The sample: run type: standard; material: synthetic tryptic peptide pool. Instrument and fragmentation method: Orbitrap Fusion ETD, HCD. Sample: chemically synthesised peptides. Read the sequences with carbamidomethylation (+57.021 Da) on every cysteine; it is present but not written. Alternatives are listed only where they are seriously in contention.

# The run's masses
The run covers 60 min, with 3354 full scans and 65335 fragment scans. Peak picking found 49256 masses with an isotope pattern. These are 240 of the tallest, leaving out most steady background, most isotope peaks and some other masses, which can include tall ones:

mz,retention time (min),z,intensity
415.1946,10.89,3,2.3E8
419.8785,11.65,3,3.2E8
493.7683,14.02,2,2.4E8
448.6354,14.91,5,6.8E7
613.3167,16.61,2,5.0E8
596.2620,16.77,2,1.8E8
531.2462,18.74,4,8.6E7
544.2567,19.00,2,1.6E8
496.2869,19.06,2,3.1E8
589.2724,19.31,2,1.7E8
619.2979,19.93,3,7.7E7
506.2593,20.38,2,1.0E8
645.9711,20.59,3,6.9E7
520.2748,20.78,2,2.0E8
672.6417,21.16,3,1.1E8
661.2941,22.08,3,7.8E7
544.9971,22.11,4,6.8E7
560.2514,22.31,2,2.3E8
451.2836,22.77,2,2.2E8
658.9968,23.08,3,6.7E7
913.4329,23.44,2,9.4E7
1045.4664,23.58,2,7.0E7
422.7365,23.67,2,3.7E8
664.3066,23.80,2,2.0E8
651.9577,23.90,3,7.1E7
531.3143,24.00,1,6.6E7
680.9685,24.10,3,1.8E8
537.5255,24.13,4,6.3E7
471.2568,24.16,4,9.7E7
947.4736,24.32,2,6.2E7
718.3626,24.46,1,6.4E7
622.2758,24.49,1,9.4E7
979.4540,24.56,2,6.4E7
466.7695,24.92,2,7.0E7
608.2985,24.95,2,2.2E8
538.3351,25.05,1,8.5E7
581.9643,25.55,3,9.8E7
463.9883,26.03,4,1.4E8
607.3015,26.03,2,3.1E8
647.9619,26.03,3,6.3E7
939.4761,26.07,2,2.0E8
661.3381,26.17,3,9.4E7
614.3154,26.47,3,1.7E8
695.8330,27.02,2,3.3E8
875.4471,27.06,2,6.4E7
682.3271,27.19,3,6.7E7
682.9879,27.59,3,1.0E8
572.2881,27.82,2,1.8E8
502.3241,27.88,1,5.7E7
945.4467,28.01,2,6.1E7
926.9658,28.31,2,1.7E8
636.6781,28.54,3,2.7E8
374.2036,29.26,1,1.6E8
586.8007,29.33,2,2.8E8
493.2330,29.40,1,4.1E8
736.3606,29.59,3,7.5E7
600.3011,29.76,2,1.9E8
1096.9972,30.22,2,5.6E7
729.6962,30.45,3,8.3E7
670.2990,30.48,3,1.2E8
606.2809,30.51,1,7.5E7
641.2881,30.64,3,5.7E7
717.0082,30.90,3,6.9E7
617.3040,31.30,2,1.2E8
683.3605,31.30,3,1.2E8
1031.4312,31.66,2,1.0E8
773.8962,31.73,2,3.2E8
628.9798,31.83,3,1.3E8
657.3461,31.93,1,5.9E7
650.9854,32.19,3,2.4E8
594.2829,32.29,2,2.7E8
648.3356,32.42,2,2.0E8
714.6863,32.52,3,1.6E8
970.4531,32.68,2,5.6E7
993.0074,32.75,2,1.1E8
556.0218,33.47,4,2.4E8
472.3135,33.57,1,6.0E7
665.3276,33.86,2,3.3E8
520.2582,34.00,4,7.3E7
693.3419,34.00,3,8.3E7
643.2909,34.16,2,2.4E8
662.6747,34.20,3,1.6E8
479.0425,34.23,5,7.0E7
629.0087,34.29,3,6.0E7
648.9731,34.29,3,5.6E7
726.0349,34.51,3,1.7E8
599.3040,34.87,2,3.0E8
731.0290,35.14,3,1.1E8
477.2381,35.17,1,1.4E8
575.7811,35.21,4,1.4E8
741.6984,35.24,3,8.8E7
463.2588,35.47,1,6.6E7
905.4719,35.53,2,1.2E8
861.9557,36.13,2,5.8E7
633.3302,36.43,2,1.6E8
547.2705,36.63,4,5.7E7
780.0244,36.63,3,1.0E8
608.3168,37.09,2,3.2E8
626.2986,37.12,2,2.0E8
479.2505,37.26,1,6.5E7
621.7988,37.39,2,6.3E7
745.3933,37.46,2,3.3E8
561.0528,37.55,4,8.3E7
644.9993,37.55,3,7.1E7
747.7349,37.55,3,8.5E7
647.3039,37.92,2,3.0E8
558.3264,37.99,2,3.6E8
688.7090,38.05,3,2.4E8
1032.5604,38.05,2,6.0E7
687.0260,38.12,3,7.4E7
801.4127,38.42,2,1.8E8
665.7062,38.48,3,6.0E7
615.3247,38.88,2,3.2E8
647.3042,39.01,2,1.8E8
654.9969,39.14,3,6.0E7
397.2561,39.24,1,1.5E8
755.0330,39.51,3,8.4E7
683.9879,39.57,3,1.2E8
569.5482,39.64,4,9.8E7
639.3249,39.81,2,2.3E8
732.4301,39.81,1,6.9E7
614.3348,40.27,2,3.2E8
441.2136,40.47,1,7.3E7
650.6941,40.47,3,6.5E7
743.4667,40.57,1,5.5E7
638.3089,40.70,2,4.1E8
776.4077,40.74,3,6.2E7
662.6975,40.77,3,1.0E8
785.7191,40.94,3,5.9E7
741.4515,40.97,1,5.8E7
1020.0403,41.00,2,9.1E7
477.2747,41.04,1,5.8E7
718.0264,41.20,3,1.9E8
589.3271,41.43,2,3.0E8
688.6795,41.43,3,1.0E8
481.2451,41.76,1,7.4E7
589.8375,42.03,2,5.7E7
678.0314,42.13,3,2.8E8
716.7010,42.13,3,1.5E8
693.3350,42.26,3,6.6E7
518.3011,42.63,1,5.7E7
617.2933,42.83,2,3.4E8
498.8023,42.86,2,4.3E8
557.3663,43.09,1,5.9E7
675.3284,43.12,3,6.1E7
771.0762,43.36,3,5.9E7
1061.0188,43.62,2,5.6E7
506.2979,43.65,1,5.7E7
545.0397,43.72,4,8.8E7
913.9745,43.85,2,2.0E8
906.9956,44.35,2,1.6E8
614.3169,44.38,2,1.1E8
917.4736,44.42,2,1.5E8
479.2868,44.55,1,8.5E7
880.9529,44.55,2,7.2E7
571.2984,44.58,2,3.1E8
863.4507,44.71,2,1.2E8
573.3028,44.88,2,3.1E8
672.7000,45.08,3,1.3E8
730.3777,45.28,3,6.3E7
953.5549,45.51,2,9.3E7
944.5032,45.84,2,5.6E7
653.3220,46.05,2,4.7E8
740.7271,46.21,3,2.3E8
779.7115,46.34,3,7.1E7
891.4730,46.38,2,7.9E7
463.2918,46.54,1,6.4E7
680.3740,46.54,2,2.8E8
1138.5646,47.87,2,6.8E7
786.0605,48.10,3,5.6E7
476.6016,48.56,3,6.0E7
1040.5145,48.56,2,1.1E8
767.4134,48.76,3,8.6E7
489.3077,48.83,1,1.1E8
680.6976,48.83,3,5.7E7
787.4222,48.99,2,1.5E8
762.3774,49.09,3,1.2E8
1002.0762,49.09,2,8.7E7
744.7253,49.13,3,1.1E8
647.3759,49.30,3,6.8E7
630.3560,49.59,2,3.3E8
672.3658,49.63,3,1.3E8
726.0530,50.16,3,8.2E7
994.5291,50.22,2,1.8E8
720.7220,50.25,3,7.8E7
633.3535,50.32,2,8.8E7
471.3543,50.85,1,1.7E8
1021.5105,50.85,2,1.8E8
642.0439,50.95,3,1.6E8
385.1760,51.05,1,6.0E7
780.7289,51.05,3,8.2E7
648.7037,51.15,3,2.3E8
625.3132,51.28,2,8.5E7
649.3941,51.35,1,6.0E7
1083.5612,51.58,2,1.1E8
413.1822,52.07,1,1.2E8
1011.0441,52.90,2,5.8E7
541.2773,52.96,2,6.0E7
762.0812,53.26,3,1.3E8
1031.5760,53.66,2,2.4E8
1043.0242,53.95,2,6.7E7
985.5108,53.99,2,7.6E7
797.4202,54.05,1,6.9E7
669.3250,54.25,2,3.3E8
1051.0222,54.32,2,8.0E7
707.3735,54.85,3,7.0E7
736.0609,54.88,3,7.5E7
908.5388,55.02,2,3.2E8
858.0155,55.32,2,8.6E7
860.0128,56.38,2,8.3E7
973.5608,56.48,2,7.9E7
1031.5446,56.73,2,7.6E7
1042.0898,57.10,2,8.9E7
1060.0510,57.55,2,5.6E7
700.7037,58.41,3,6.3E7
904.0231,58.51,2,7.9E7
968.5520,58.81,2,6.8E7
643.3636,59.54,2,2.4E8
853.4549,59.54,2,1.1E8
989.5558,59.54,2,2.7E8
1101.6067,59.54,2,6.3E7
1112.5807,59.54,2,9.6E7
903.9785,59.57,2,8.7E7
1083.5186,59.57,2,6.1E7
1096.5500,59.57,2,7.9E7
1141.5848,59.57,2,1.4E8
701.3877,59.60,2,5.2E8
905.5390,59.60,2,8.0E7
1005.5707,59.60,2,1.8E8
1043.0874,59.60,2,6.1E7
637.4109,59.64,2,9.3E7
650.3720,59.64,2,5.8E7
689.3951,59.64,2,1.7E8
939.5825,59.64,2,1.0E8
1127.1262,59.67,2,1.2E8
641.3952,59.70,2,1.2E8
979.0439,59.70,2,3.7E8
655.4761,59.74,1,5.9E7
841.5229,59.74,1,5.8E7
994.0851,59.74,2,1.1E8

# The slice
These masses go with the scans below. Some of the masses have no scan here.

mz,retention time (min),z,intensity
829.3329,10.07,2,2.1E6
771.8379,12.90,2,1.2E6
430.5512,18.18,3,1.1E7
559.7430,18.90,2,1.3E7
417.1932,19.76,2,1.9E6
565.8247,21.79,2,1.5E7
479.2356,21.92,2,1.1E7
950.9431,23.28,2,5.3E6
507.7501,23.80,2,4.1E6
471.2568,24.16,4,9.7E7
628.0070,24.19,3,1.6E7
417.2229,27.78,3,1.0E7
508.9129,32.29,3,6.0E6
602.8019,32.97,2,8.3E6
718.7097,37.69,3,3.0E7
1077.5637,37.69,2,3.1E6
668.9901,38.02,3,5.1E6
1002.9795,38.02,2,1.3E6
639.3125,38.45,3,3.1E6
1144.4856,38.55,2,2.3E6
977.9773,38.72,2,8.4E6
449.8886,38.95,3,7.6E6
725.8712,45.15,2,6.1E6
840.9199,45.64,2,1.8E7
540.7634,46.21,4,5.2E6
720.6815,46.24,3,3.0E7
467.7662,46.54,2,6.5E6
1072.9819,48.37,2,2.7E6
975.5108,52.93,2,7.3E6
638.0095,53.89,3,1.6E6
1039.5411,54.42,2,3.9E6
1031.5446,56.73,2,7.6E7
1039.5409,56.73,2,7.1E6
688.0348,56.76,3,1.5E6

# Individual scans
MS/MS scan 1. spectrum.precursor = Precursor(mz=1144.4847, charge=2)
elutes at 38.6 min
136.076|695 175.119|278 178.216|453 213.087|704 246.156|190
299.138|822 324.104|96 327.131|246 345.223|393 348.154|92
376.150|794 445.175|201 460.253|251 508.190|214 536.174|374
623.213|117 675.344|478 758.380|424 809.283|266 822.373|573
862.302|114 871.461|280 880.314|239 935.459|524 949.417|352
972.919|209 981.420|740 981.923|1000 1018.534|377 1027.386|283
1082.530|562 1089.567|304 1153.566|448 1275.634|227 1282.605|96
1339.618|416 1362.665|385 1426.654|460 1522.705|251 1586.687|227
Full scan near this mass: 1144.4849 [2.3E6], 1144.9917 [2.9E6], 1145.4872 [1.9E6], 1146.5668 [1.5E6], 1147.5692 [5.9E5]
Leading candidate: YYPDYCSGEAFIM[Oxidation]SQDVAR 99%
Labelled peaks: 175.119 y(1); 246.156 y(2); 345.223 y(3); 460.253 y(4); 675.344 y(6); 822.373 y(7); 935.459 y(8); 1082.530 y(9); 1153.566 y(10); 1282.605 y(11); 1339.618 y(12); 1426.654 y(13); 1586.687 y(14); 981.420 y(17) 2+; 327.131 b(2); 862.302 b(6); 758.380 y(7)-CH4SO; 871.461 y(8)-CH4SO; 1018.534 y(9)-CH4SO; 1089.567 y(10)-CH4SO; 1275.634 y(12)-CH4SO; 1362.665 y(13)-CH4SO; 1522.705 y(14)-CH4SO; 949.417 y(17)-CH4SO 2+; 972.919 y(17)-NH3 2+; 299.138 a(2); 213.087 internal PD; 324.104 internal YC; 348.154 internal EAF; 376.150 internal YPD; 536.174 internal PDYC; 623.213 internal PDYCS; 136.076 imm Y; 981.923 y(17) 2+ 13C

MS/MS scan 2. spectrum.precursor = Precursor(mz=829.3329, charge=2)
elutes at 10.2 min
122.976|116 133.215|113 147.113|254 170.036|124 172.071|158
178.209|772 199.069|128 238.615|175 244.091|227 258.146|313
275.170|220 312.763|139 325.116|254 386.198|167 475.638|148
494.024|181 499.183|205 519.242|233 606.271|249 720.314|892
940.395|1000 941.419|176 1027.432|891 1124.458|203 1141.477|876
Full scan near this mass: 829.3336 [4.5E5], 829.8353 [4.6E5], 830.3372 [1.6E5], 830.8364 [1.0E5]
Leading candidate: ESGNENSGYNSDEQK 99%
Labelled peaks: 147.113 y(1); 275.170 y(2); 519.242 y(4); 606.271 y(5); 720.314 y(6); 940.395 y(8); 1027.432 y(9); 1141.477 y(10); 258.146 y(2)-NH3; 386.198 y(3)-H2O; 1124.458 y(10)-NH3; 199.069 b(2)-H2O; 499.183 b(5)-H2O; 172.071 internal GN; 244.091 internal NE

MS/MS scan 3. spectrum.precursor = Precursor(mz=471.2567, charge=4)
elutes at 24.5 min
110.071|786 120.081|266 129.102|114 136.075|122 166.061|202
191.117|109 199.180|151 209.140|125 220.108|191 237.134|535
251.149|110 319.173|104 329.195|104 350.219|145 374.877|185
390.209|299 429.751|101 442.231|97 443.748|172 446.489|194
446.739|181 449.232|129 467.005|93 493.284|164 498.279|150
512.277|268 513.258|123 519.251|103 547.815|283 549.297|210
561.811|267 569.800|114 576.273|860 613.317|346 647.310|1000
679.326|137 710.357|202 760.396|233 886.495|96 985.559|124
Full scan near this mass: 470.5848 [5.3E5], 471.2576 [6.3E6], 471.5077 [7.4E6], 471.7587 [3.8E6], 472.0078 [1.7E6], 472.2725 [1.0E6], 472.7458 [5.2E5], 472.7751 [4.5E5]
Leading candidate: VHLIGHSLGAHLAGEAGSR 99%
Labelled peaks: 319.173 y(3); 390.209 y(4); 519.251 y(5); 576.273 y(6); 647.310 y(7); 760.396 y(8); 449.232 y(9) 2+; 513.258 y(11) 2+; 569.800 y(12) 2+; 613.317 y(13) 2+; 710.357 y(15) 2+; 549.297 y(17) 3+; 446.489 y(18) 4+; 237.134 b(2); 350.219 b(3); 329.195 b(6) 2+; 985.559 b(10); 493.284 b(10) 2+; 561.811 b(11) 2+; 374.877 b(11) 3+; 209.140 a(2); 251.149 internal HL; 110.071 imm H; 446.739 y(18) 4+ 13C

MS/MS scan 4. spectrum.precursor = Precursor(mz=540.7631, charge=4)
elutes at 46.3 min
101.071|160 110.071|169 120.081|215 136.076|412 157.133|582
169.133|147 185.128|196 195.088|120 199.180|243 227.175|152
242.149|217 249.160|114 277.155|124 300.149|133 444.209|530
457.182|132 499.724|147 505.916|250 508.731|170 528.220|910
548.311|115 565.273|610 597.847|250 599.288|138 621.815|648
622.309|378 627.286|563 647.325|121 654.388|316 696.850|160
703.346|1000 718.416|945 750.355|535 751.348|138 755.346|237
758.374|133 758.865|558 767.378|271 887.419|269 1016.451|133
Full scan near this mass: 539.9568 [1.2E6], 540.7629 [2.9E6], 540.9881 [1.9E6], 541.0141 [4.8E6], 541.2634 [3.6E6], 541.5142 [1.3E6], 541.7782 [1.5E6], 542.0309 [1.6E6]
Leading candidate: GHFDAVQYLLEHGASCLSR 99%
Labelled peaks: 750.355 y(7); 887.419 y(8); 444.209 y(8) 2+; 1016.451 y(9); 508.731 y(9) 2+; 565.273 y(10) 2+; 621.815 y(11) 2+; 703.346 y(12) 2+; 767.378 y(13) 2+; 195.088 b(2); 457.182 b(4); 528.220 b(5); 627.286 b(6); 755.346 b(7); 499.724 y(9)-H2O 2+; 758.374 y(13)-H2O 2+; 758.865 y(13)-NH3 2+; 599.288 a(6); 199.180 internal LL-CO; 227.175 internal LL; 249.160 internal YL-CO; 277.155 internal YL; 101.071 imm Q; 110.071 imm H; 120.081 imm F; 136.076 imm Y; 622.309 y(11) 2+ 13C; 751.348 y(7) 13C

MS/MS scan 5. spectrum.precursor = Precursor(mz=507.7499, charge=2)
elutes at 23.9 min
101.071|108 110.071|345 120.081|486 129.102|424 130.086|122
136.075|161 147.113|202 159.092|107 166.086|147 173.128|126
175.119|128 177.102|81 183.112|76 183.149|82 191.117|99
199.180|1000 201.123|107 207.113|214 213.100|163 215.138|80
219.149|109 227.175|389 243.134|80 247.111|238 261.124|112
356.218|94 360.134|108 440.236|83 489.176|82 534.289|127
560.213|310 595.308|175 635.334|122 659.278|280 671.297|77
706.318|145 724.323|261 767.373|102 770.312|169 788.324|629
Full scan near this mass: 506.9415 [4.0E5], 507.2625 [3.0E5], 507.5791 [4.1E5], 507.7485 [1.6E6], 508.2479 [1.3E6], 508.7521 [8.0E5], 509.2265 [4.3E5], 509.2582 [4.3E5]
Leading candidate: LIEVAEM[Oxidation]HG 99%
Labelled peaks: 213.100 y(2); 360.134 y(3); 489.176 y(4); 560.213 y(5); 659.278 y(6); 788.324 y(7); 227.175 b(2); 356.218 b(3); 724.323 y(7)-CH4SO; 770.312 y(7)-H2O; 199.180 a(2); 215.138 internal IE-CO; 243.134 internal IE; 110.071 imm H

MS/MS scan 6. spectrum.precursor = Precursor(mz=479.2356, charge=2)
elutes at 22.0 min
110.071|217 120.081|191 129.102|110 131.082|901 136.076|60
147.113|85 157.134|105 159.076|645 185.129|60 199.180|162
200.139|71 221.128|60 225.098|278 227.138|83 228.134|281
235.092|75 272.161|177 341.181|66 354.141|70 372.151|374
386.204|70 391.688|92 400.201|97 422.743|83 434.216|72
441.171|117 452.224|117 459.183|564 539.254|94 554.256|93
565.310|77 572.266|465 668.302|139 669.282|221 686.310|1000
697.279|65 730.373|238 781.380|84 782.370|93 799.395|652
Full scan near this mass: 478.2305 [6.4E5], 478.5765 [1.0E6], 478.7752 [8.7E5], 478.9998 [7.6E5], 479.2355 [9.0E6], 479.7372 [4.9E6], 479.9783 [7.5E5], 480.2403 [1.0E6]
Leading candidate: SALNLSHSE 99%
Labelled peaks: 235.092 y(2); 372.151 y(3); 459.183 y(4); 572.266 y(5); 686.310 y(6); 799.395 y(7); 400.201 y(7) 2+; 159.076 b(2); 272.161 b(3); 386.204 b(4); 354.141 y(3)-H2O; 441.171 y(4)-H2O; 554.256 y(5)-H2O; 668.302 y(6)-H2O; 669.282 y(6)-NH3; 781.380 y(7)-H2O; 782.370 y(7)-NH3; 391.688 y(7)-NH3 2+; 131.082 a(2); 157.134 internal AL-CO; 185.129 internal AL; 200.139 internal LN-CO; 225.098 internal SH; 228.134 internal LN; 452.224 internal NLSH; 110.071 imm H

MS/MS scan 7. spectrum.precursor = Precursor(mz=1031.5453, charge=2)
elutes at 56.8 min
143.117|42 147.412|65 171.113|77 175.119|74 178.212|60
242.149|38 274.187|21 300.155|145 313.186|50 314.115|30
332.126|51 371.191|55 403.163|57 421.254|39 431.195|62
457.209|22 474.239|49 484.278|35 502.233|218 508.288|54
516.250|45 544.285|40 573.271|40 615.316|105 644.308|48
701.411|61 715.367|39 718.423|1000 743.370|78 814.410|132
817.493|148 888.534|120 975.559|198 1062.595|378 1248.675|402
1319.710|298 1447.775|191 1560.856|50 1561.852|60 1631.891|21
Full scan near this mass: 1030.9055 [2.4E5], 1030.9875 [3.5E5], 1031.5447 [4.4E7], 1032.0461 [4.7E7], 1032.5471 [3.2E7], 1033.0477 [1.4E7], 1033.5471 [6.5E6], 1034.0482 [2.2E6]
Leading candidate: AVEMALQAWSSAVPLSFVR 99%
Labelled peaks: 175.119 y(1); 274.187 y(2); 421.254 y(3); 508.288 y(4); 718.423 y(6); 817.493 y(7); 888.534 y(8); 975.559 y(9); 1062.595 y(10); 1248.675 y(11); 1319.710 y(12); 1447.775 y(13); 1560.856 y(14); 1631.891 y(15); 171.113 b(2); 300.155 b(3); 431.195 b(4); 502.233 b(5); 615.316 b(6); 743.370 b(7); 814.410 b(8); 143.117 a(2); 474.239 a(5); 242.149 internal LQ; 313.186 internal ALQ; 314.115 internal EMA-H2O; 332.126 internal EMA; 1561.852 y(14) 13C

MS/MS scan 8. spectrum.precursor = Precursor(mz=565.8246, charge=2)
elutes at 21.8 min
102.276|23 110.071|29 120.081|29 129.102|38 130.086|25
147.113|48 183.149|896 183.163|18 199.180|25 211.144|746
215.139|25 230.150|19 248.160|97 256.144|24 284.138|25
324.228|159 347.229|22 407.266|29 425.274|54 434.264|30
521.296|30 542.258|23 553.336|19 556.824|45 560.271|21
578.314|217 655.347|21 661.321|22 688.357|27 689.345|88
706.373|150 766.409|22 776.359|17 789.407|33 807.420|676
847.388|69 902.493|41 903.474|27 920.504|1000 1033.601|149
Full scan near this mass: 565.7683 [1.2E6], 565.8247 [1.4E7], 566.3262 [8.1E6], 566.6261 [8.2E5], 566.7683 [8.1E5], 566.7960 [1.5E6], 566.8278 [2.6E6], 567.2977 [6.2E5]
Leading candidate: PIITQGSSVTK 99%
Labelled peaks: 147.113 y(1); 248.160 y(2); 347.229 y(3); 434.264 y(4); 521.296 y(5); 578.314 y(6); 706.373 y(7); 807.420 y(8); 920.504 y(9); 211.144 b(2); 324.228 b(3); 425.274 b(4); 553.336 b(5); 129.102 y(1)-H2O; 130.086 y(1)-NH3; 230.150 y(2)-H2O; 688.357 y(7)-H2O; 689.345 y(7)-NH3; 789.407 y(8)-H2O; 902.493 y(9)-H2O; 903.474 y(9)-NH3; 407.266 b(4)-H2O; 766.409 b(8)-H2O; 183.149 a(2); 556.824 prec-H2O 2+; 215.139 internal IT

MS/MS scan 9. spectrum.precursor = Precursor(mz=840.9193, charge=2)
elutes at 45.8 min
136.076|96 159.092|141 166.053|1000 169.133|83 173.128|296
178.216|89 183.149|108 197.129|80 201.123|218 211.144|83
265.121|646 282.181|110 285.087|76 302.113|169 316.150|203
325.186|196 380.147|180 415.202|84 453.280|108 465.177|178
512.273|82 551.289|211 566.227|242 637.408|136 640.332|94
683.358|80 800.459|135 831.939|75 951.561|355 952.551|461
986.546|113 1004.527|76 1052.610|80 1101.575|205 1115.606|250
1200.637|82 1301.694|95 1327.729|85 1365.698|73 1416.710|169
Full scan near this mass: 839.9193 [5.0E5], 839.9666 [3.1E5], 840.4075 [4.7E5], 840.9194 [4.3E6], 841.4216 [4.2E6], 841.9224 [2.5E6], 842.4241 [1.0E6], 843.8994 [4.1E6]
Leading candidate: SLDPVQKALYWDVM[Oxidation] 99%
Labelled peaks: 166.053 y(1); 265.121 y(2); 380.147 y(3); 566.227 y(4); 1365.698 y(11); 683.358 y(11) 2+; 201.123 b(2); 316.150 b(3); 512.273 b(5); 640.332 b(6); 952.551 b(9); 1115.606 b(10); 1301.694 b(11); 1416.710 b(12); 173.128 a(2); 169.133 internal PV-CO; 197.129 internal PV; 302.113 internal WD; 325.186 internal PVQ; 453.280 internal PVQK; 465.177 internal YWD; 637.408 internal PVQKAL; 136.076 imm Y; 159.092 imm W

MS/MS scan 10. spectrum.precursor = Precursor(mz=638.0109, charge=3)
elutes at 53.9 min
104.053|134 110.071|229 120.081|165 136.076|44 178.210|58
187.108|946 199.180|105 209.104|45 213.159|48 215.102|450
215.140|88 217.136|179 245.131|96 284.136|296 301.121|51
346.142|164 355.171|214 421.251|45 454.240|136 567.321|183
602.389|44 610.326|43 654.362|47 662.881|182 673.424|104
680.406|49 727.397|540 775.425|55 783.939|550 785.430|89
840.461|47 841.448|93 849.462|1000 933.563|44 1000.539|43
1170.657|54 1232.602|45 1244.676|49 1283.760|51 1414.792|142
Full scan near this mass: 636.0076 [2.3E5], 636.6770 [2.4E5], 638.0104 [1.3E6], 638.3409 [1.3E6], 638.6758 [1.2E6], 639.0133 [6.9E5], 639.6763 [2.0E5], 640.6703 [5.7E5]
Leading candidate: DVMLENFRNLLLVAHQ 99%
Labelled peaks: 284.136 y(2); 355.171 y(3); 454.240 y(4); 567.321 y(5); 680.406 y(6); 662.881 y(11) 2+; 727.397 y(12) 2+; 783.939 y(13) 2+; 849.462 y(14) 2+; 215.102 b(2); 346.142 b(3); 1232.602 b(10); 654.362 y(11)-NH3 2+; 775.425 y(13)-NH3 2+; 840.461 y(14)-H2O 2+; 187.108 a(2); 209.104 internal AH; 213.159 internal LV; 217.136 internal ML-CO; 245.131 internal ML; 421.251 internal LVAH; 104.053 imm M; 110.071 imm H; 120.081 imm F

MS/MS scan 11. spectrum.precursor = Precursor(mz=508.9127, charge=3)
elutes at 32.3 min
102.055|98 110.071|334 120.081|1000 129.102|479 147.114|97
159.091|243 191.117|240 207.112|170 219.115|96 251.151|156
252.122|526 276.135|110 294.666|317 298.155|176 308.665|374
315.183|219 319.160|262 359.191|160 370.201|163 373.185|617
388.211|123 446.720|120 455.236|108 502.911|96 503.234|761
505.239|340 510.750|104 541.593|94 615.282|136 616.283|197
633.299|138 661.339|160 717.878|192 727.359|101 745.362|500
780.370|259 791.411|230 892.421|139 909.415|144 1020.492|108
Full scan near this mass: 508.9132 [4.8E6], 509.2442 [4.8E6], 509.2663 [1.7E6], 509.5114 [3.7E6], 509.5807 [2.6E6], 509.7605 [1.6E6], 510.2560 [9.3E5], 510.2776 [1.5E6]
Leading candidate: HLHDLEFQWKDG 99%
Labelled peaks: 319.160 y(3); 505.239 y(4); 633.299 y(5); 780.370 y(6); 909.415 y(7); 251.151 b(2); 388.211 b(3); 503.234 b(4); 252.122 b(4) 2+; 308.665 b(5) 2+; 745.362 b(6); 373.185 b(6) 2+; 892.421 b(7); 446.720 b(7) 2+; 1020.492 b(8); 510.750 b(8) 2+; 615.282 y(5)-H2O; 370.201 b(3)-H2O; 727.359 b(6)-H2O; 502.911 prec-H2O 3+; 276.135 internal FQ; 315.183 internal WK; 102.055 imm E; 110.071 imm H; 120.081 imm F; 159.091 imm W

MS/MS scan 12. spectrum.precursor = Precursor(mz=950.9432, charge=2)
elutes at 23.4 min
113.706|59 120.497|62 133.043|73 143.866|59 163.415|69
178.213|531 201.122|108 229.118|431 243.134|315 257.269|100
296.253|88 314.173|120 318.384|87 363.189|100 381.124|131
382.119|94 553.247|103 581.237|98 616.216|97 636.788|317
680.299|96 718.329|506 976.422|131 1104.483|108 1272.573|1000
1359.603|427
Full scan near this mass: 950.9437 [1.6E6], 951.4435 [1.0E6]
Leading candidate: VELEASPAQSGNPEETDK 90%
Labelled peaks: 363.189 y(3); 718.329 y(6); 976.422 y(9); 1104.483 y(10); 1272.573 y(12); 636.788 y(12) 2+; 1359.603 y(13); 680.299 y(13) 2+; 229.118 b(2); 201.122 a(2); 243.134 internal EL; 314.173 internal LEA

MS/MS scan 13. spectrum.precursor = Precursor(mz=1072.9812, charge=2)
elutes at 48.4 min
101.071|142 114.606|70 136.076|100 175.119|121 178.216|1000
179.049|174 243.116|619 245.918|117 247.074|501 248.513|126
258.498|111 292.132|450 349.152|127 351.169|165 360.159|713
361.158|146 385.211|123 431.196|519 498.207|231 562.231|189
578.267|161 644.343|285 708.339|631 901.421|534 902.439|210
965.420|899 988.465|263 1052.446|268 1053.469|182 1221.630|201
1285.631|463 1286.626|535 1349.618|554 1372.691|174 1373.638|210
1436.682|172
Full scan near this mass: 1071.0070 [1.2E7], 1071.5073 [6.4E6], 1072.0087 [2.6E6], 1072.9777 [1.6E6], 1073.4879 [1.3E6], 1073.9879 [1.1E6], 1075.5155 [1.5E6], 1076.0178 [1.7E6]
Leading candidate: MDLMAFSPSLSPCPIM[Oxidation]M[Oxidation]GK 98%
Labelled peaks: 351.169 y(3); 498.207 y(4); 708.339 y(6); 965.420 y(8); 1052.446 y(9); 1349.618 y(12); 1436.682 y(13); 247.074 b(2); 360.159 b(3); 562.231 b(5); 644.343 y(6)-CH4SO; 901.421 y(8)-CH4SO; 988.465 y(9)-CH4SO; 1285.631 y(12)-CH4SO; 385.211 internal SPSL; 431.196 internal DLMA; 361.158 b(3) 13C; 902.439 y(8)-CH4SO 13C; 1286.626 y(12)-CH4SO 13C

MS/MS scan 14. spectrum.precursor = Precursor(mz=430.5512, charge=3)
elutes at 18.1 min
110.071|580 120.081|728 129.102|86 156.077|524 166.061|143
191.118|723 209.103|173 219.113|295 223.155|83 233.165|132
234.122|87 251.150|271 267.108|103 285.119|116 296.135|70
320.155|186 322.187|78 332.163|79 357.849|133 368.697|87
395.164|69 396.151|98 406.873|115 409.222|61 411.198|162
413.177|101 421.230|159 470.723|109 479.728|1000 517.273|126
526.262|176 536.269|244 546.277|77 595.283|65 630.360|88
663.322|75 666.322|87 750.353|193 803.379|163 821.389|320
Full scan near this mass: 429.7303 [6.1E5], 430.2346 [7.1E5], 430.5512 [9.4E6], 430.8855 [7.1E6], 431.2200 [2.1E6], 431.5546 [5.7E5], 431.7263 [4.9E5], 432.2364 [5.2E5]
Leading candidate: AFIHASHLQEH 99%
Labelled peaks: 156.077 y(1); 285.119 y(2); 413.177 y(3); 526.262 y(4); 663.322 y(5); 332.163 y(5) 2+; 750.353 y(6); 821.389 y(7); 411.198 y(7) 2+; 479.728 y(8) 2+; 320.155 y(8) 3+; 536.269 y(9) 2+; 357.849 y(9) 3+; 406.873 y(10) 3+; 219.113 b(2); 267.108 y(2)-H2O; 395.164 y(3)-H2O; 396.151 y(3)-NH3; 803.379 y(7)-H2O; 470.723 y(8)-H2O 2+; 191.118 a(2); 209.103 internal HA; 223.155 internal IH-CO; 251.150 internal IH; 296.135 internal HAS; 322.187 internal IHA; 409.222 internal IHAS; 110.071 imm H; 120.081 imm F

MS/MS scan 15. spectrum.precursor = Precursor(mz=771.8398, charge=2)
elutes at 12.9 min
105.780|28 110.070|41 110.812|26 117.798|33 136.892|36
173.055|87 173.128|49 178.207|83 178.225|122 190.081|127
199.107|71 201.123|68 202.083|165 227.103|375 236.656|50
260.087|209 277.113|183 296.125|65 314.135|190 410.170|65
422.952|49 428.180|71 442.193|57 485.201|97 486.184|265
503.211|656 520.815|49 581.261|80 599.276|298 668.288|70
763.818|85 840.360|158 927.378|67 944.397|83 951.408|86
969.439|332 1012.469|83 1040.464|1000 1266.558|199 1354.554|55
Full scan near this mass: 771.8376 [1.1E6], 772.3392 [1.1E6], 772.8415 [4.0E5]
Leading candidate: LSSSSHPGSEAPESNG 90%
Labelled peaks: 190.081 y(2); 277.113 y(3); 503.211 y(5); 944.397 y(10); 201.123 b(2); 599.276 b(6); 969.439 b(10); 1040.464 b(11); 1266.558 b(13); 173.055 y(2)-NH3; 260.087 y(3)-NH3; 486.184 y(5)-NH3; 927.378 y(10)-NH3; 581.261 b(6)-H2O; 951.408 b(10)-H2O; 668.288 b(14)-H2O 2+; 173.128 a(2); 1012.469 a(11); 199.107 internal PE-CO; 202.083 internal SN; 227.103 internal PE; 296.125 internal PES-H2O; 314.135 internal PES; 428.180 internal PESN; 442.193 internal PGSEA; 110.070 imm H

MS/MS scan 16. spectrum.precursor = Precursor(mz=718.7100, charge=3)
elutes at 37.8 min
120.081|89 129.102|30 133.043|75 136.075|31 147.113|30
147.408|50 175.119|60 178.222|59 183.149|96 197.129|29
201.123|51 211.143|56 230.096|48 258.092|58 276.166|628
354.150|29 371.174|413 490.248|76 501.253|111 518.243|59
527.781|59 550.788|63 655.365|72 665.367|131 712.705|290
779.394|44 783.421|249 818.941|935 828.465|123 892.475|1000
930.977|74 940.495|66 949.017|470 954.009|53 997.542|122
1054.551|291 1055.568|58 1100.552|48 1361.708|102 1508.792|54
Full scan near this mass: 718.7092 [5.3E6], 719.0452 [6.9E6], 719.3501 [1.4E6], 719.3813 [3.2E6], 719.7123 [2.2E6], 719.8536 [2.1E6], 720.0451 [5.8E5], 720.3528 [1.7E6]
Leading candidate: CPLFAQQRVPEGGPLLDTR 99%
Labelled peaks: 175.119 y(1); 276.166 y(2); 828.465 y(8); 1054.551 y(10); 527.781 y(10) 2+; 655.365 y(12) 2+; 783.421 y(14) 2+; 818.941 y(15) 2+; 892.475 y(16) 2+; 949.017 y(17) 2+; 997.542 y(18) 2+; 665.367 y(18) 3+; 258.092 b(2); 371.174 b(3); 518.243 b(4); 501.253 b(8) 2+; 550.788 b(9) 2+; 930.977 b(17)-H2O 2+; 133.043 a(1); 230.096 a(2); 490.248 a(4); 712.705 prec-H2O 3+; 183.149 internal PL-CO; 197.129 internal VP; 211.143 internal PL; 120.081 imm F; 1055.568 y(10) 13C

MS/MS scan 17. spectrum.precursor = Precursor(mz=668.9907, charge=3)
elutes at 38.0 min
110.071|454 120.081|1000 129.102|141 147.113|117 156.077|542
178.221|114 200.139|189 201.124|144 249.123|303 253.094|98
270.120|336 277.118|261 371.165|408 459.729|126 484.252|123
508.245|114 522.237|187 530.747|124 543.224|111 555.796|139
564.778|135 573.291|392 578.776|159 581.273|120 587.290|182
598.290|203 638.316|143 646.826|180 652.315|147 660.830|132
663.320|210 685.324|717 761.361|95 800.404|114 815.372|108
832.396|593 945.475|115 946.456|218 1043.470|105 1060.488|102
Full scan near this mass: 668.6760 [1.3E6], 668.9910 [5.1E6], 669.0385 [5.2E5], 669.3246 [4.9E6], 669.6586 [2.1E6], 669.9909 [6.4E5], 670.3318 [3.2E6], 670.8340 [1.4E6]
Leading candidate: FEEHGKAFNLFSNITNH 99%
Labelled peaks: 156.077 y(1); 270.120 y(2); 371.165 y(3); 484.252 y(4); 598.290 y(5); 685.324 y(6); 832.396 y(7); 945.475 y(8); 800.404 y(14) 2+; 277.118 b(2); 543.224 b(4); 946.456 b(8); 1060.488 b(9); 530.747 b(9) 2+; 587.290 b(10) 2+; 660.830 b(11) 2+; 761.361 b(13) 2+; 253.094 y(2)-NH3; 581.273 y(5)-NH3; 815.372 y(7)-NH3; 1043.470 b(9)-NH3; 522.237 b(9)-NH3 2+; 578.776 b(10)-NH3 2+; 652.315 b(11)-NH3 2+; 249.123 a(2); 663.320 prec-NH3 3+; 200.139 internal KA; 110.071 imm H; 120.081 imm F

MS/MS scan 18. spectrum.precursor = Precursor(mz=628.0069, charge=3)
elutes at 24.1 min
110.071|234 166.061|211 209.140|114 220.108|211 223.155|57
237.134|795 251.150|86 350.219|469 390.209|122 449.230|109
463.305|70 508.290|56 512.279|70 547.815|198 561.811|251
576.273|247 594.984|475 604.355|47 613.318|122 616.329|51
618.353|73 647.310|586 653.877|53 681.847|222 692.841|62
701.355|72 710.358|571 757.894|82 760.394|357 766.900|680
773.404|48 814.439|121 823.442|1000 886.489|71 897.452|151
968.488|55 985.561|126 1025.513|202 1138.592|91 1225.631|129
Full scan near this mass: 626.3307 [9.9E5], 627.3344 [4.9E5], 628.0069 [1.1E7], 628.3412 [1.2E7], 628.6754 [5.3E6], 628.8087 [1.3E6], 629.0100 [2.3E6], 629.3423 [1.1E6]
Same neutral mass as scan 3, at another charge and at about the same time. Recurring here: scan 3's b(11) 2+, y(4), y(6), y(7), y(8), y(9) 2+, y(13) 2+ and y(15) 2+.
Leading candidate: VHLIGHSLGAHLAGEAGSR 99%
Labelled peaks: 390.209 y(4); 576.273 y(6); 647.310 y(7); 760.394 y(8); 897.452 y(9); 449.230 y(9) 2+; 968.488 y(10); 1025.513 y(11); 1138.592 y(12); 1225.631 y(13); 613.318 y(13) 2+; 681.847 y(14) 2+; 710.358 y(15) 2+; 766.900 y(16) 2+; 823.442 y(17) 2+; 594.984 y(18) 3+; 237.134 b(2); 350.219 b(3); 463.305 b(4); 985.561 b(10); 561.811 b(11) 2+; 618.353 b(12) 2+; 653.877 b(13) 2+; 701.355 y(15)-H2O 2+; 757.894 y(16)-H2O 2+; 814.439 y(17)-H2O 2+; 209.140 a(2); 223.155 internal HL-CO; 251.150 internal HL; 110.071 imm H

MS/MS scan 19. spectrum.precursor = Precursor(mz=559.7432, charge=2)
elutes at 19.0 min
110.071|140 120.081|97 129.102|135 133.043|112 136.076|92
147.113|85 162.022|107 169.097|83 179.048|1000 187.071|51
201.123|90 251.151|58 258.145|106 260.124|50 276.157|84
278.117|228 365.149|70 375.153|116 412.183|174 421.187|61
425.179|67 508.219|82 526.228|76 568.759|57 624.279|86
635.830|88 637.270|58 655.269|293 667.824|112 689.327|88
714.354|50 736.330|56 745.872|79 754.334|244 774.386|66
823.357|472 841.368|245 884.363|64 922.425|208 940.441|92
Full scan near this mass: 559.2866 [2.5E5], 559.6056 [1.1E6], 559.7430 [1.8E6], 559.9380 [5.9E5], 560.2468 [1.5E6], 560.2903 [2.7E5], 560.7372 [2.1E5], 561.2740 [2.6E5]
Leading candidate: HSEATEVSVC 99%
Labelled peaks: 179.048 y(1); 278.117 y(2); 365.149 y(3); 425.179 b(4); 526.228 b(5); 655.269 b(6); 754.334 b(7); 841.368 b(8); 421.187 b(8) 2+; 940.441 b(9); 508.219 b(5)-H2O; 736.330 b(7)-H2O; 823.357 b(8)-H2O; 412.183 b(8)-H2O 2+; 922.425 b(9)-H2O; 110.071 imm H; 133.043 imm C(cam)

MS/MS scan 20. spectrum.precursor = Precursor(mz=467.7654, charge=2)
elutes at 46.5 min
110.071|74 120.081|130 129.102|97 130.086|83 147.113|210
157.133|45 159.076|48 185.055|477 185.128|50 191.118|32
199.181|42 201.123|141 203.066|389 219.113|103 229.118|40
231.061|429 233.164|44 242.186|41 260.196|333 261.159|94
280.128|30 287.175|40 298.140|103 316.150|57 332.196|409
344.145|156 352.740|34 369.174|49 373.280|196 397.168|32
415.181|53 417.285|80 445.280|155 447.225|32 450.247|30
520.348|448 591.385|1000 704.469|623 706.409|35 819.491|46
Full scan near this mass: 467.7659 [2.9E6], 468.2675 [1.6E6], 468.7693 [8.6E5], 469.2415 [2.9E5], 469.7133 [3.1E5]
Leading candidate: DDLAFLLK 99%
Labelled peaks: 147.113 y(1); 260.196 y(2); 373.280 y(3); 520.348 y(4); 591.385 y(5); 704.469 y(6); 352.740 y(6) 2+; 819.491 y(7); 231.061 b(2); 344.145 b(3); 415.181 b(4); 129.102 y(1)-H2O; 130.086 y(1)-NH3; 242.186 y(2)-H2O; 397.168 b(4)-H2O; 203.066 a(2); 316.150 a(3); 157.133 internal LA-CO; 185.128 internal LA; 191.118 internal AF-CO; 201.123 internal DL-CO; 219.113 internal AF; 229.118 internal DL; 233.164 internal FL-CO; 261.159 internal FL; 332.196 internal LAF; 445.280 internal LAFL; 447.225 internal DLAF; 120.081 imm F

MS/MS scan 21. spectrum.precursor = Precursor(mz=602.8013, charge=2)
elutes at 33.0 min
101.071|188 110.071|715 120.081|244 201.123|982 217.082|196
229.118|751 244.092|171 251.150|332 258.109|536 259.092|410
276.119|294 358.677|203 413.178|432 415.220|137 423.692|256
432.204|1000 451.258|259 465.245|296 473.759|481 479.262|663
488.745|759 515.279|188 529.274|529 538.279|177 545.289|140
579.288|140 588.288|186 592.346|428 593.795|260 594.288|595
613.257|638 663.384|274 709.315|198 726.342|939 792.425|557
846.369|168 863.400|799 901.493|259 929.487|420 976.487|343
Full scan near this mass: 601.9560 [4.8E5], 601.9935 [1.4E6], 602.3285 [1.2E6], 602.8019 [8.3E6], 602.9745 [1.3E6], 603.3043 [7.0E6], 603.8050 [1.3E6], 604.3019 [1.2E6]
Leading candidate: DILHLAEHQE 99%
Labelled peaks: 276.119 y(2); 413.178 y(3); 613.257 y(5); 726.342 y(6); 863.400 y(7); 432.204 y(7) 2+; 976.487 y(8); 488.745 y(8) 2+; 545.289 y(9) 2+; 229.118 b(2); 479.262 b(4); 592.346 b(5); 663.384 b(6); 792.425 b(7); 929.487 b(8); 465.245 b(8) 2+; 529.274 b(9) 2+; 258.109 y(2)-H2O; 259.092 y(2)-NH3; 709.315 y(6)-NH3; 846.369 y(7)-NH3; 423.692 y(7)-NH3 2+; 201.123 a(2); 901.493 a(8); 593.795 prec-H2O 2+; 594.288 prec-NH3 2+; 251.150 internal LH; 101.071 imm Q; 110.071 imm H

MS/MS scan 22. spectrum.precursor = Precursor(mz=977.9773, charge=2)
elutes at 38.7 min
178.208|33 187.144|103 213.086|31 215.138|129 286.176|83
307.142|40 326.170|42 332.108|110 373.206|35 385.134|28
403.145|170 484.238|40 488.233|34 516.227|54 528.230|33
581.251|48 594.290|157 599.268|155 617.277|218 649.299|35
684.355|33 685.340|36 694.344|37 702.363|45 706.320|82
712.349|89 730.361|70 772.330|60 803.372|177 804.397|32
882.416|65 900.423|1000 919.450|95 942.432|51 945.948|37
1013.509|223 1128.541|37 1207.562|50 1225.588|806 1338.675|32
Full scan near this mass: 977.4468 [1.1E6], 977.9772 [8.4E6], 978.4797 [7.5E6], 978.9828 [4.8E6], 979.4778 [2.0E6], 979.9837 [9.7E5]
Leading candidate: TLASEDIPDLPPGGGLDCK 99%
Labelled peaks: 307.142 y(2); 649.299 y(6); 706.320 y(7); 803.372 y(8); 900.423 y(9); 1013.509 y(10); 1128.541 y(11); 1225.588 y(12); 1338.675 y(13); 215.138 b(2); 286.176 b(3); 373.206 b(4); 617.277 b(6); 730.361 b(7); 942.432 b(9); 882.416 y(9)-H2O; 484.238 b(5)-H2O; 599.268 b(6)-H2O; 712.349 b(7)-H2O; 187.144 a(2); 702.363 a(7); 213.086 internal PD; 326.170 internal DIP; 332.108 internal SED; 403.145 internal ASED

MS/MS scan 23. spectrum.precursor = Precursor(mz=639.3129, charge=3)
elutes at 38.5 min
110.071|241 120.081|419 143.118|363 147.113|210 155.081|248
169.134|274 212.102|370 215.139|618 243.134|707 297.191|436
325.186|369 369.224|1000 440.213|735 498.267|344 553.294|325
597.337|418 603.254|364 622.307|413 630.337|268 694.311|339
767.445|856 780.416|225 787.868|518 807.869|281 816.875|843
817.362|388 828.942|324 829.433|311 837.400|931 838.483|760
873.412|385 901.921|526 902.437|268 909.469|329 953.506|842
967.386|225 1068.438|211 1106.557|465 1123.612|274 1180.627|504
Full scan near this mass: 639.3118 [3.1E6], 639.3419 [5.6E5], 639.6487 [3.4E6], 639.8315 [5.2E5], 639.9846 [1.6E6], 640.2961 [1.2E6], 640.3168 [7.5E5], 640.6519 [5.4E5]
Leading candidate: IEVAEMHGELIEFNER 90%
Labelled peaks: 694.311 y(5); 622.307 y(10) 2+; 787.868 y(13) 2+; 837.400 y(14) 2+; 901.921 y(15) 2+; 243.134 b(2); 215.139 a(2); 110.071 imm H; 120.081 imm F; 902.437 y(15) 2+ 13C

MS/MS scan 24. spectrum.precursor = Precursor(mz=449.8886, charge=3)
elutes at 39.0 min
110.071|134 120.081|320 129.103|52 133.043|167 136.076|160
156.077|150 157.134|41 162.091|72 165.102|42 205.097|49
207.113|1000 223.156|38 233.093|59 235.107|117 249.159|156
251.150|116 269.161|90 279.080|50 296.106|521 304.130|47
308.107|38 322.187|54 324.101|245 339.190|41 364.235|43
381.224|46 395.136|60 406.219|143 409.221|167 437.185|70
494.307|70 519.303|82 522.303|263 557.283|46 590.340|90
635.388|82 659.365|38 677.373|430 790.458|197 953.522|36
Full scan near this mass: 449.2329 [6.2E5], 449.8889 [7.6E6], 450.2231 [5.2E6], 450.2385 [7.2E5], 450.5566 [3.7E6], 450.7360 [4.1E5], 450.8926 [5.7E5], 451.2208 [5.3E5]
Leading candidate: SFCYISALHIH 99%
Labelled peaks: 156.077 y(1); 269.161 y(2); 406.219 y(3); 519.303 y(4); 590.340 y(5); 677.373 y(6); 339.190 y(6) 2+; 790.458 y(7); 953.522 y(8); 557.283 y(9) 2+; 235.107 b(2); 395.136 b(3); 251.150 y(2)-H2O; 659.365 y(6)-H2O; 207.113 a(2); 296.106 internal CY-CO; 308.107 internal FC; 322.187 internal ALH; 324.101 internal CY; 364.235 internal LHI; 409.221 internal SALH; 437.185 internal CYI; 110.071 imm H; 120.081 imm F; 133.043 imm C(cam); 136.076 imm Y

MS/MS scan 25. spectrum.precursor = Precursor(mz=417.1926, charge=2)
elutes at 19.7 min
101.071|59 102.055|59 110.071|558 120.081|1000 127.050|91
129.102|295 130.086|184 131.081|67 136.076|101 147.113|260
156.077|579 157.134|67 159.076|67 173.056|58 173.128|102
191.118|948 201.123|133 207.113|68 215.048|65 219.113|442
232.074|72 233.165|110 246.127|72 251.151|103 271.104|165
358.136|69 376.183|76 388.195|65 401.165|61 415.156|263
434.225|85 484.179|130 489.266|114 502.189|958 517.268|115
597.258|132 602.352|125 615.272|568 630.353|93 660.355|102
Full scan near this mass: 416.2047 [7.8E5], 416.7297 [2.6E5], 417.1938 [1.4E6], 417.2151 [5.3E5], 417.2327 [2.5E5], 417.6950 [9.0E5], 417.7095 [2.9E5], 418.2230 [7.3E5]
Leading candidate: AFISGSDH 99%
Labelled peaks: 156.077 y(1); 271.104 y(2); 358.136 y(3); 415.156 y(4); 502.189 y(5); 615.272 y(6); 219.113 b(2); 484.179 y(5)-H2O; 597.258 y(6)-H2O; 191.118 a(2); 173.128 internal IS-CO; 201.123 internal IS; 110.071 imm H; 120.081 imm F

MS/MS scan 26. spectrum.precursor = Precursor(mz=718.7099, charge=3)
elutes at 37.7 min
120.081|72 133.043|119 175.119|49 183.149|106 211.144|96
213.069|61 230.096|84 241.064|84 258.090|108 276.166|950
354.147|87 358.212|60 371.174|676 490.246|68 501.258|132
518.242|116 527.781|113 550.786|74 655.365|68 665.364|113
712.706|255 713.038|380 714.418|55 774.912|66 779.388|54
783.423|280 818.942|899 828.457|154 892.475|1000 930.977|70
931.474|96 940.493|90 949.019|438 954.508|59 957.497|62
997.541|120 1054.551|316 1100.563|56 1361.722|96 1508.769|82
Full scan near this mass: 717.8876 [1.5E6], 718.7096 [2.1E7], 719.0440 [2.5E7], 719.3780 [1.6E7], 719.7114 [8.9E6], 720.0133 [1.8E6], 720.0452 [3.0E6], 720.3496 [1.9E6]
The same precursor as scan 16 and at about the same time. Recurring here: that scan's y(10) 2+, y(12) 2+, y(14) 2+, y(15) 2+, y(16) 2+, y(17) 2+, y(18) 2+ and y(18) 3+.
Leading candidate: CPLFAQQRVPEGGPLLDTR 99%
Labelled peaks: 175.119 y(1); 276.166 y(2); 714.418 y(6); 828.457 y(8); 957.497 y(9); 1054.551 y(10); 527.781 y(10) 2+; 655.365 y(12) 2+; 783.423 y(14) 2+; 818.942 y(15) 2+; 892.475 y(16) 2+; 949.019 y(17) 2+; 997.541 y(18) 2+; 665.364 y(18) 3+; 258.090 b(2); 371.174 b(3); 518.242 b(4); 1100.563 b(9); 550.786 b(9) 2+; 774.912 y(14)-NH3 2+; 930.977 b(17)-H2O 2+; 931.474 b(17)-NH3 2+; 133.043 a(1); 230.096 a(2); 490.246 a(4); 712.706 prec-H2O 3+; 713.038 prec-NH3 3+; 183.149 internal PL-CO; 211.144 internal PL; 358.212 internal PLF; 120.081 imm F

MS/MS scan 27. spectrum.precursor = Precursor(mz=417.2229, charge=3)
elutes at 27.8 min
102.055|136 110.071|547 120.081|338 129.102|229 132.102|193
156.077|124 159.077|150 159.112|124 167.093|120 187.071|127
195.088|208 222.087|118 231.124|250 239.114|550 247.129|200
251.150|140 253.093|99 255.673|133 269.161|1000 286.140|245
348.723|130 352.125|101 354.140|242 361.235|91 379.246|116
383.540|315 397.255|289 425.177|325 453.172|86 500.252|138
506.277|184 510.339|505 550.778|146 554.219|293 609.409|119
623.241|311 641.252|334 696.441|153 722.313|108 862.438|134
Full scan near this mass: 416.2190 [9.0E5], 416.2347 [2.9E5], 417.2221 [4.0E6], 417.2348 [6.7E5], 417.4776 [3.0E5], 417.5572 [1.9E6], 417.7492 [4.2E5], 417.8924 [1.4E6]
Leading candidate: THDAESVLKHL 99%
Labelled peaks: 132.102 y(1); 269.161 y(2); 397.255 y(3); 510.339 y(4); 255.673 y(4) 2+; 609.409 y(5); 696.441 y(6); 348.723 y(6) 2+; 506.277 y(9) 2+; 383.540 y(10) 3+; 239.114 b(2); 354.140 b(3); 425.177 b(4); 554.219 b(5); 641.252 b(6); 251.150 y(2)-H2O; 379.246 y(3)-H2O; 623.241 b(6)-H2O; 722.313 b(7)-H2O; 550.778 b(10)-H2O 2+; 159.077 internal DA-CO; 187.071 internal DA; 253.093 internal HD; 453.172 internal HDAE; 102.055 imm E; 110.071 imm H

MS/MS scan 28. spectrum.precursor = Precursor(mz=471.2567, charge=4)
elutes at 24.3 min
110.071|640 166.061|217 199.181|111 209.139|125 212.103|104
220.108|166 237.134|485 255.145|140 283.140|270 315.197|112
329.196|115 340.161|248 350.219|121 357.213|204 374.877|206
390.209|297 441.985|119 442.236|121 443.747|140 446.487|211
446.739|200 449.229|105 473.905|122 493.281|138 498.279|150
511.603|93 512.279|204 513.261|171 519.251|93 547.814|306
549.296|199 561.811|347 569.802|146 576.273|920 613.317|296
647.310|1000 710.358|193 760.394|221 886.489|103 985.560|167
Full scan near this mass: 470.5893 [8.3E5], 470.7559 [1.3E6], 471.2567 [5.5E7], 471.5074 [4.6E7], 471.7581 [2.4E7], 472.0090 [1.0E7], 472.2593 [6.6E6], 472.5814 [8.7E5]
The same precursor as scan 3 and at about the same time. Recurring here: that scan's y(8), y(9) 2+, y(11) 2+, y(12) 2+, y(13) 2+, y(15) 2+, y(17) 3+ and y(18) 4+.
Leading candidate: VHLIGHSLGAHLAGEAGSR 99%
Labelled peaks: 390.209 y(4); 519.251 y(5); 576.273 y(6); 647.310 y(7); 760.394 y(8); 449.229 y(9) 2+; 513.261 y(11) 2+; 569.802 y(12) 2+; 613.317 y(13) 2+; 710.358 y(15) 2+; 473.905 y(15) 3+; 511.603 y(16) 3+; 549.296 y(17) 3+; 446.487 y(18) 4+; 237.134 b(2); 350.219 b(3); 329.196 b(6) 2+; 985.560 b(10); 493.281 b(10) 2+; 561.811 b(11) 2+; 374.877 b(11) 3+; 209.139 a(2); 110.071 imm H; 446.739 y(18) 4+ 13C

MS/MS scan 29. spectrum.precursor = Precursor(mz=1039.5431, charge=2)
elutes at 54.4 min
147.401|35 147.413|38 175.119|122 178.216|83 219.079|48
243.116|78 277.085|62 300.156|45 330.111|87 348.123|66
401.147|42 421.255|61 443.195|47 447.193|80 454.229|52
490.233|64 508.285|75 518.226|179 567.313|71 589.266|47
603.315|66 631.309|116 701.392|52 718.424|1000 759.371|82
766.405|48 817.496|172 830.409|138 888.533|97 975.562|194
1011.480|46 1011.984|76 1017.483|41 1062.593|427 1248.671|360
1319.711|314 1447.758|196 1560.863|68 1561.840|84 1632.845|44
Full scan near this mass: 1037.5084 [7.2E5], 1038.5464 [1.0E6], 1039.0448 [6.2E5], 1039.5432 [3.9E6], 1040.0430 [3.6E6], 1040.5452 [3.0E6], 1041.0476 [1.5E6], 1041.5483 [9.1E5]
Compared with scan 7, this peptide measures about 16.00 Da heavier. Shared peaks include that scan's y(7), y(8), y(9), y(10), y(11), y(12), y(13) and y(14). Shifted by that mass: that scan's b(4) to 447.193, b(5) to 518.226, b(6) to 631.309, b(7) to 759.371, b(8) to 830.409.
Leading candidate: AVEM[Oxidation]ALQAWSSAVPLSFVR 99%
Labelled peaks: 175.119 y(1); 421.255 y(3); 508.285 y(4); 718.424 y(6); 817.496 y(7); 888.533 y(8); 975.562 y(9); 1062.593 y(10); 1248.671 y(11); 1319.711 y(12); 1447.758 y(13); 1560.863 y(14); 300.156 b(3); 447.193 b(4); 518.226 b(5); 631.309 b(6); 759.371 b(7); 830.409 b(8); 701.392 y(6)-NH3; 454.229 b(5)-CH4SO; 567.313 b(6)-CH4SO; 766.405 b(8)-CH4SO; 490.233 a(5); 603.315 a(6); 219.079 internal M[Oxidation]A; 277.085 internal EM[Oxidation]; 330.111 internal EM[Oxidation]A-H2O; 348.123 internal EM[Oxidation]A; 1561.840 y(14) 13C

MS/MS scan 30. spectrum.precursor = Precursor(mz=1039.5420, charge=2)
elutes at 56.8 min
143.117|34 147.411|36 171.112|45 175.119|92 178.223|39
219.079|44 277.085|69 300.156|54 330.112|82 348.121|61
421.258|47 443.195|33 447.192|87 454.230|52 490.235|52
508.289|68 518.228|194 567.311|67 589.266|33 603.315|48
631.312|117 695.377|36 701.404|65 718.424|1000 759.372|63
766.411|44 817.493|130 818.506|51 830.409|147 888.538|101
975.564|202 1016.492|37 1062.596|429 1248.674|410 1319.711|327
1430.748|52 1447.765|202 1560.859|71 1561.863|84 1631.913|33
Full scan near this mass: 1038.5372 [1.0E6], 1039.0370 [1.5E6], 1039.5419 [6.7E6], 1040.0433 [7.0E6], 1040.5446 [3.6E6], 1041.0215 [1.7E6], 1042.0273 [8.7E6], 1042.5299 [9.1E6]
Same precursor as scan 29, but 2 min later. The peaks in common include scan 29's y(7), y(8), y(9), y(10), y(11), y(12), y(13) and y(14).
Leading candidate: AVEM[Oxidation]ALQAWSSAVPLSFVR 99%
Labelled peaks: 175.119 y(1); 421.258 y(3); 508.289 y(4); 718.424 y(6); 817.493 y(7); 888.538 y(8); 975.564 y(9); 1062.596 y(10); 1248.674 y(11); 1319.711 y(12); 1447.765 y(13); 1560.859 y(14); 171.112 b(2); 300.156 b(3); 447.192 b(4); 518.228 b(5); 631.312 b(6); 759.372 b(7); 830.409 b(8); 1016.492 b(9); 701.404 y(6)-NH3; 1430.748 y(13)-NH3; 454.230 b(5)-CH4SO; 567.311 b(6)-CH4SO; 695.377 b(7)-CH4SO; 766.411 b(8)-CH4SO; 143.117 a(2); 490.235 a(5); 603.315 a(6); 219.079 internal M[Oxidation]A; 277.085 internal EM[Oxidation]; 330.112 internal EM[Oxidation]A-H2O; 348.121 internal EM[Oxidation]A; 818.506 y(7) 13C; 1561.863 y(14) 13C

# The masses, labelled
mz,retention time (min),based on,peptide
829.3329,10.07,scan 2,ESGNENSGYNSDEQK
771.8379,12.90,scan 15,LSSSSHPGSEAPESNG
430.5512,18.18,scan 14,AFIHASHLQEH
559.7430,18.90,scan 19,HSEATEVSVC
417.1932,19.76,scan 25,AFISGSDH
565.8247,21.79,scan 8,PIITQGSSVTK
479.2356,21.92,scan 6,SALNLSHSE
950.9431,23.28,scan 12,VELEASPAQSGNPEETDK
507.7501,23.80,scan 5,LIEVAEM[Oxidation]HG
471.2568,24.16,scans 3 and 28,VHLIGHSLGAHLAGEAGSR
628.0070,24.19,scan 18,VHLIGHSLGAHLAGEAGSR
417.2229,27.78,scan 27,THDAESVLKHL
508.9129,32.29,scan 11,HLHDLEFQWKDG
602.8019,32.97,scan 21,DILHLAEHQE
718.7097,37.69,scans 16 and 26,CPLFAQQRVPEGGPLLDTR
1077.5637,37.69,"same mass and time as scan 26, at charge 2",CPLFAQQRVPEGGPLLDTR
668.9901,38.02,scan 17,FEEHGKAFNLFSNITNH
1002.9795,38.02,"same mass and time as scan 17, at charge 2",FEEHGKAFNLFSNITNH
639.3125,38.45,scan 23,IEVAEMHGELIEFNER
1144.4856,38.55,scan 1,YYPDYCSGEAFIM[Oxidation]SQDVAR
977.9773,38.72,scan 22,TLASEDIPDLPPGGGLDCK
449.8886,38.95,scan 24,SFCYISALHIH
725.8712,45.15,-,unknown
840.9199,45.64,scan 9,SLDPVQKALYWDVM[Oxidation]
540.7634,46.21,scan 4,GHFDAVQYLLEHGASCLSR
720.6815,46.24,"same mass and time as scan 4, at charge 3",GHFDAVQYLLEHGASCLSR
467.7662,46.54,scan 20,DDLAFLLK
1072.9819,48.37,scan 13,MDLMAFSPSLSPCPIM[Oxidation]M[Oxidation]GK
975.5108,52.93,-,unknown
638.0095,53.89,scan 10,DVMLENFRNLLLVAHQ
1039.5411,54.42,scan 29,AVEM[Oxidation]ALQAWSSAVPLSFVR
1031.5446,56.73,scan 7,AVEMALQAWSSAVPLSFVR
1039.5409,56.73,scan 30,AVEM[Oxidation]ALQAWSSAVPLSFVR
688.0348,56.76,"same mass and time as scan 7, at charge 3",AVEMALQAWSSAVPLSFVR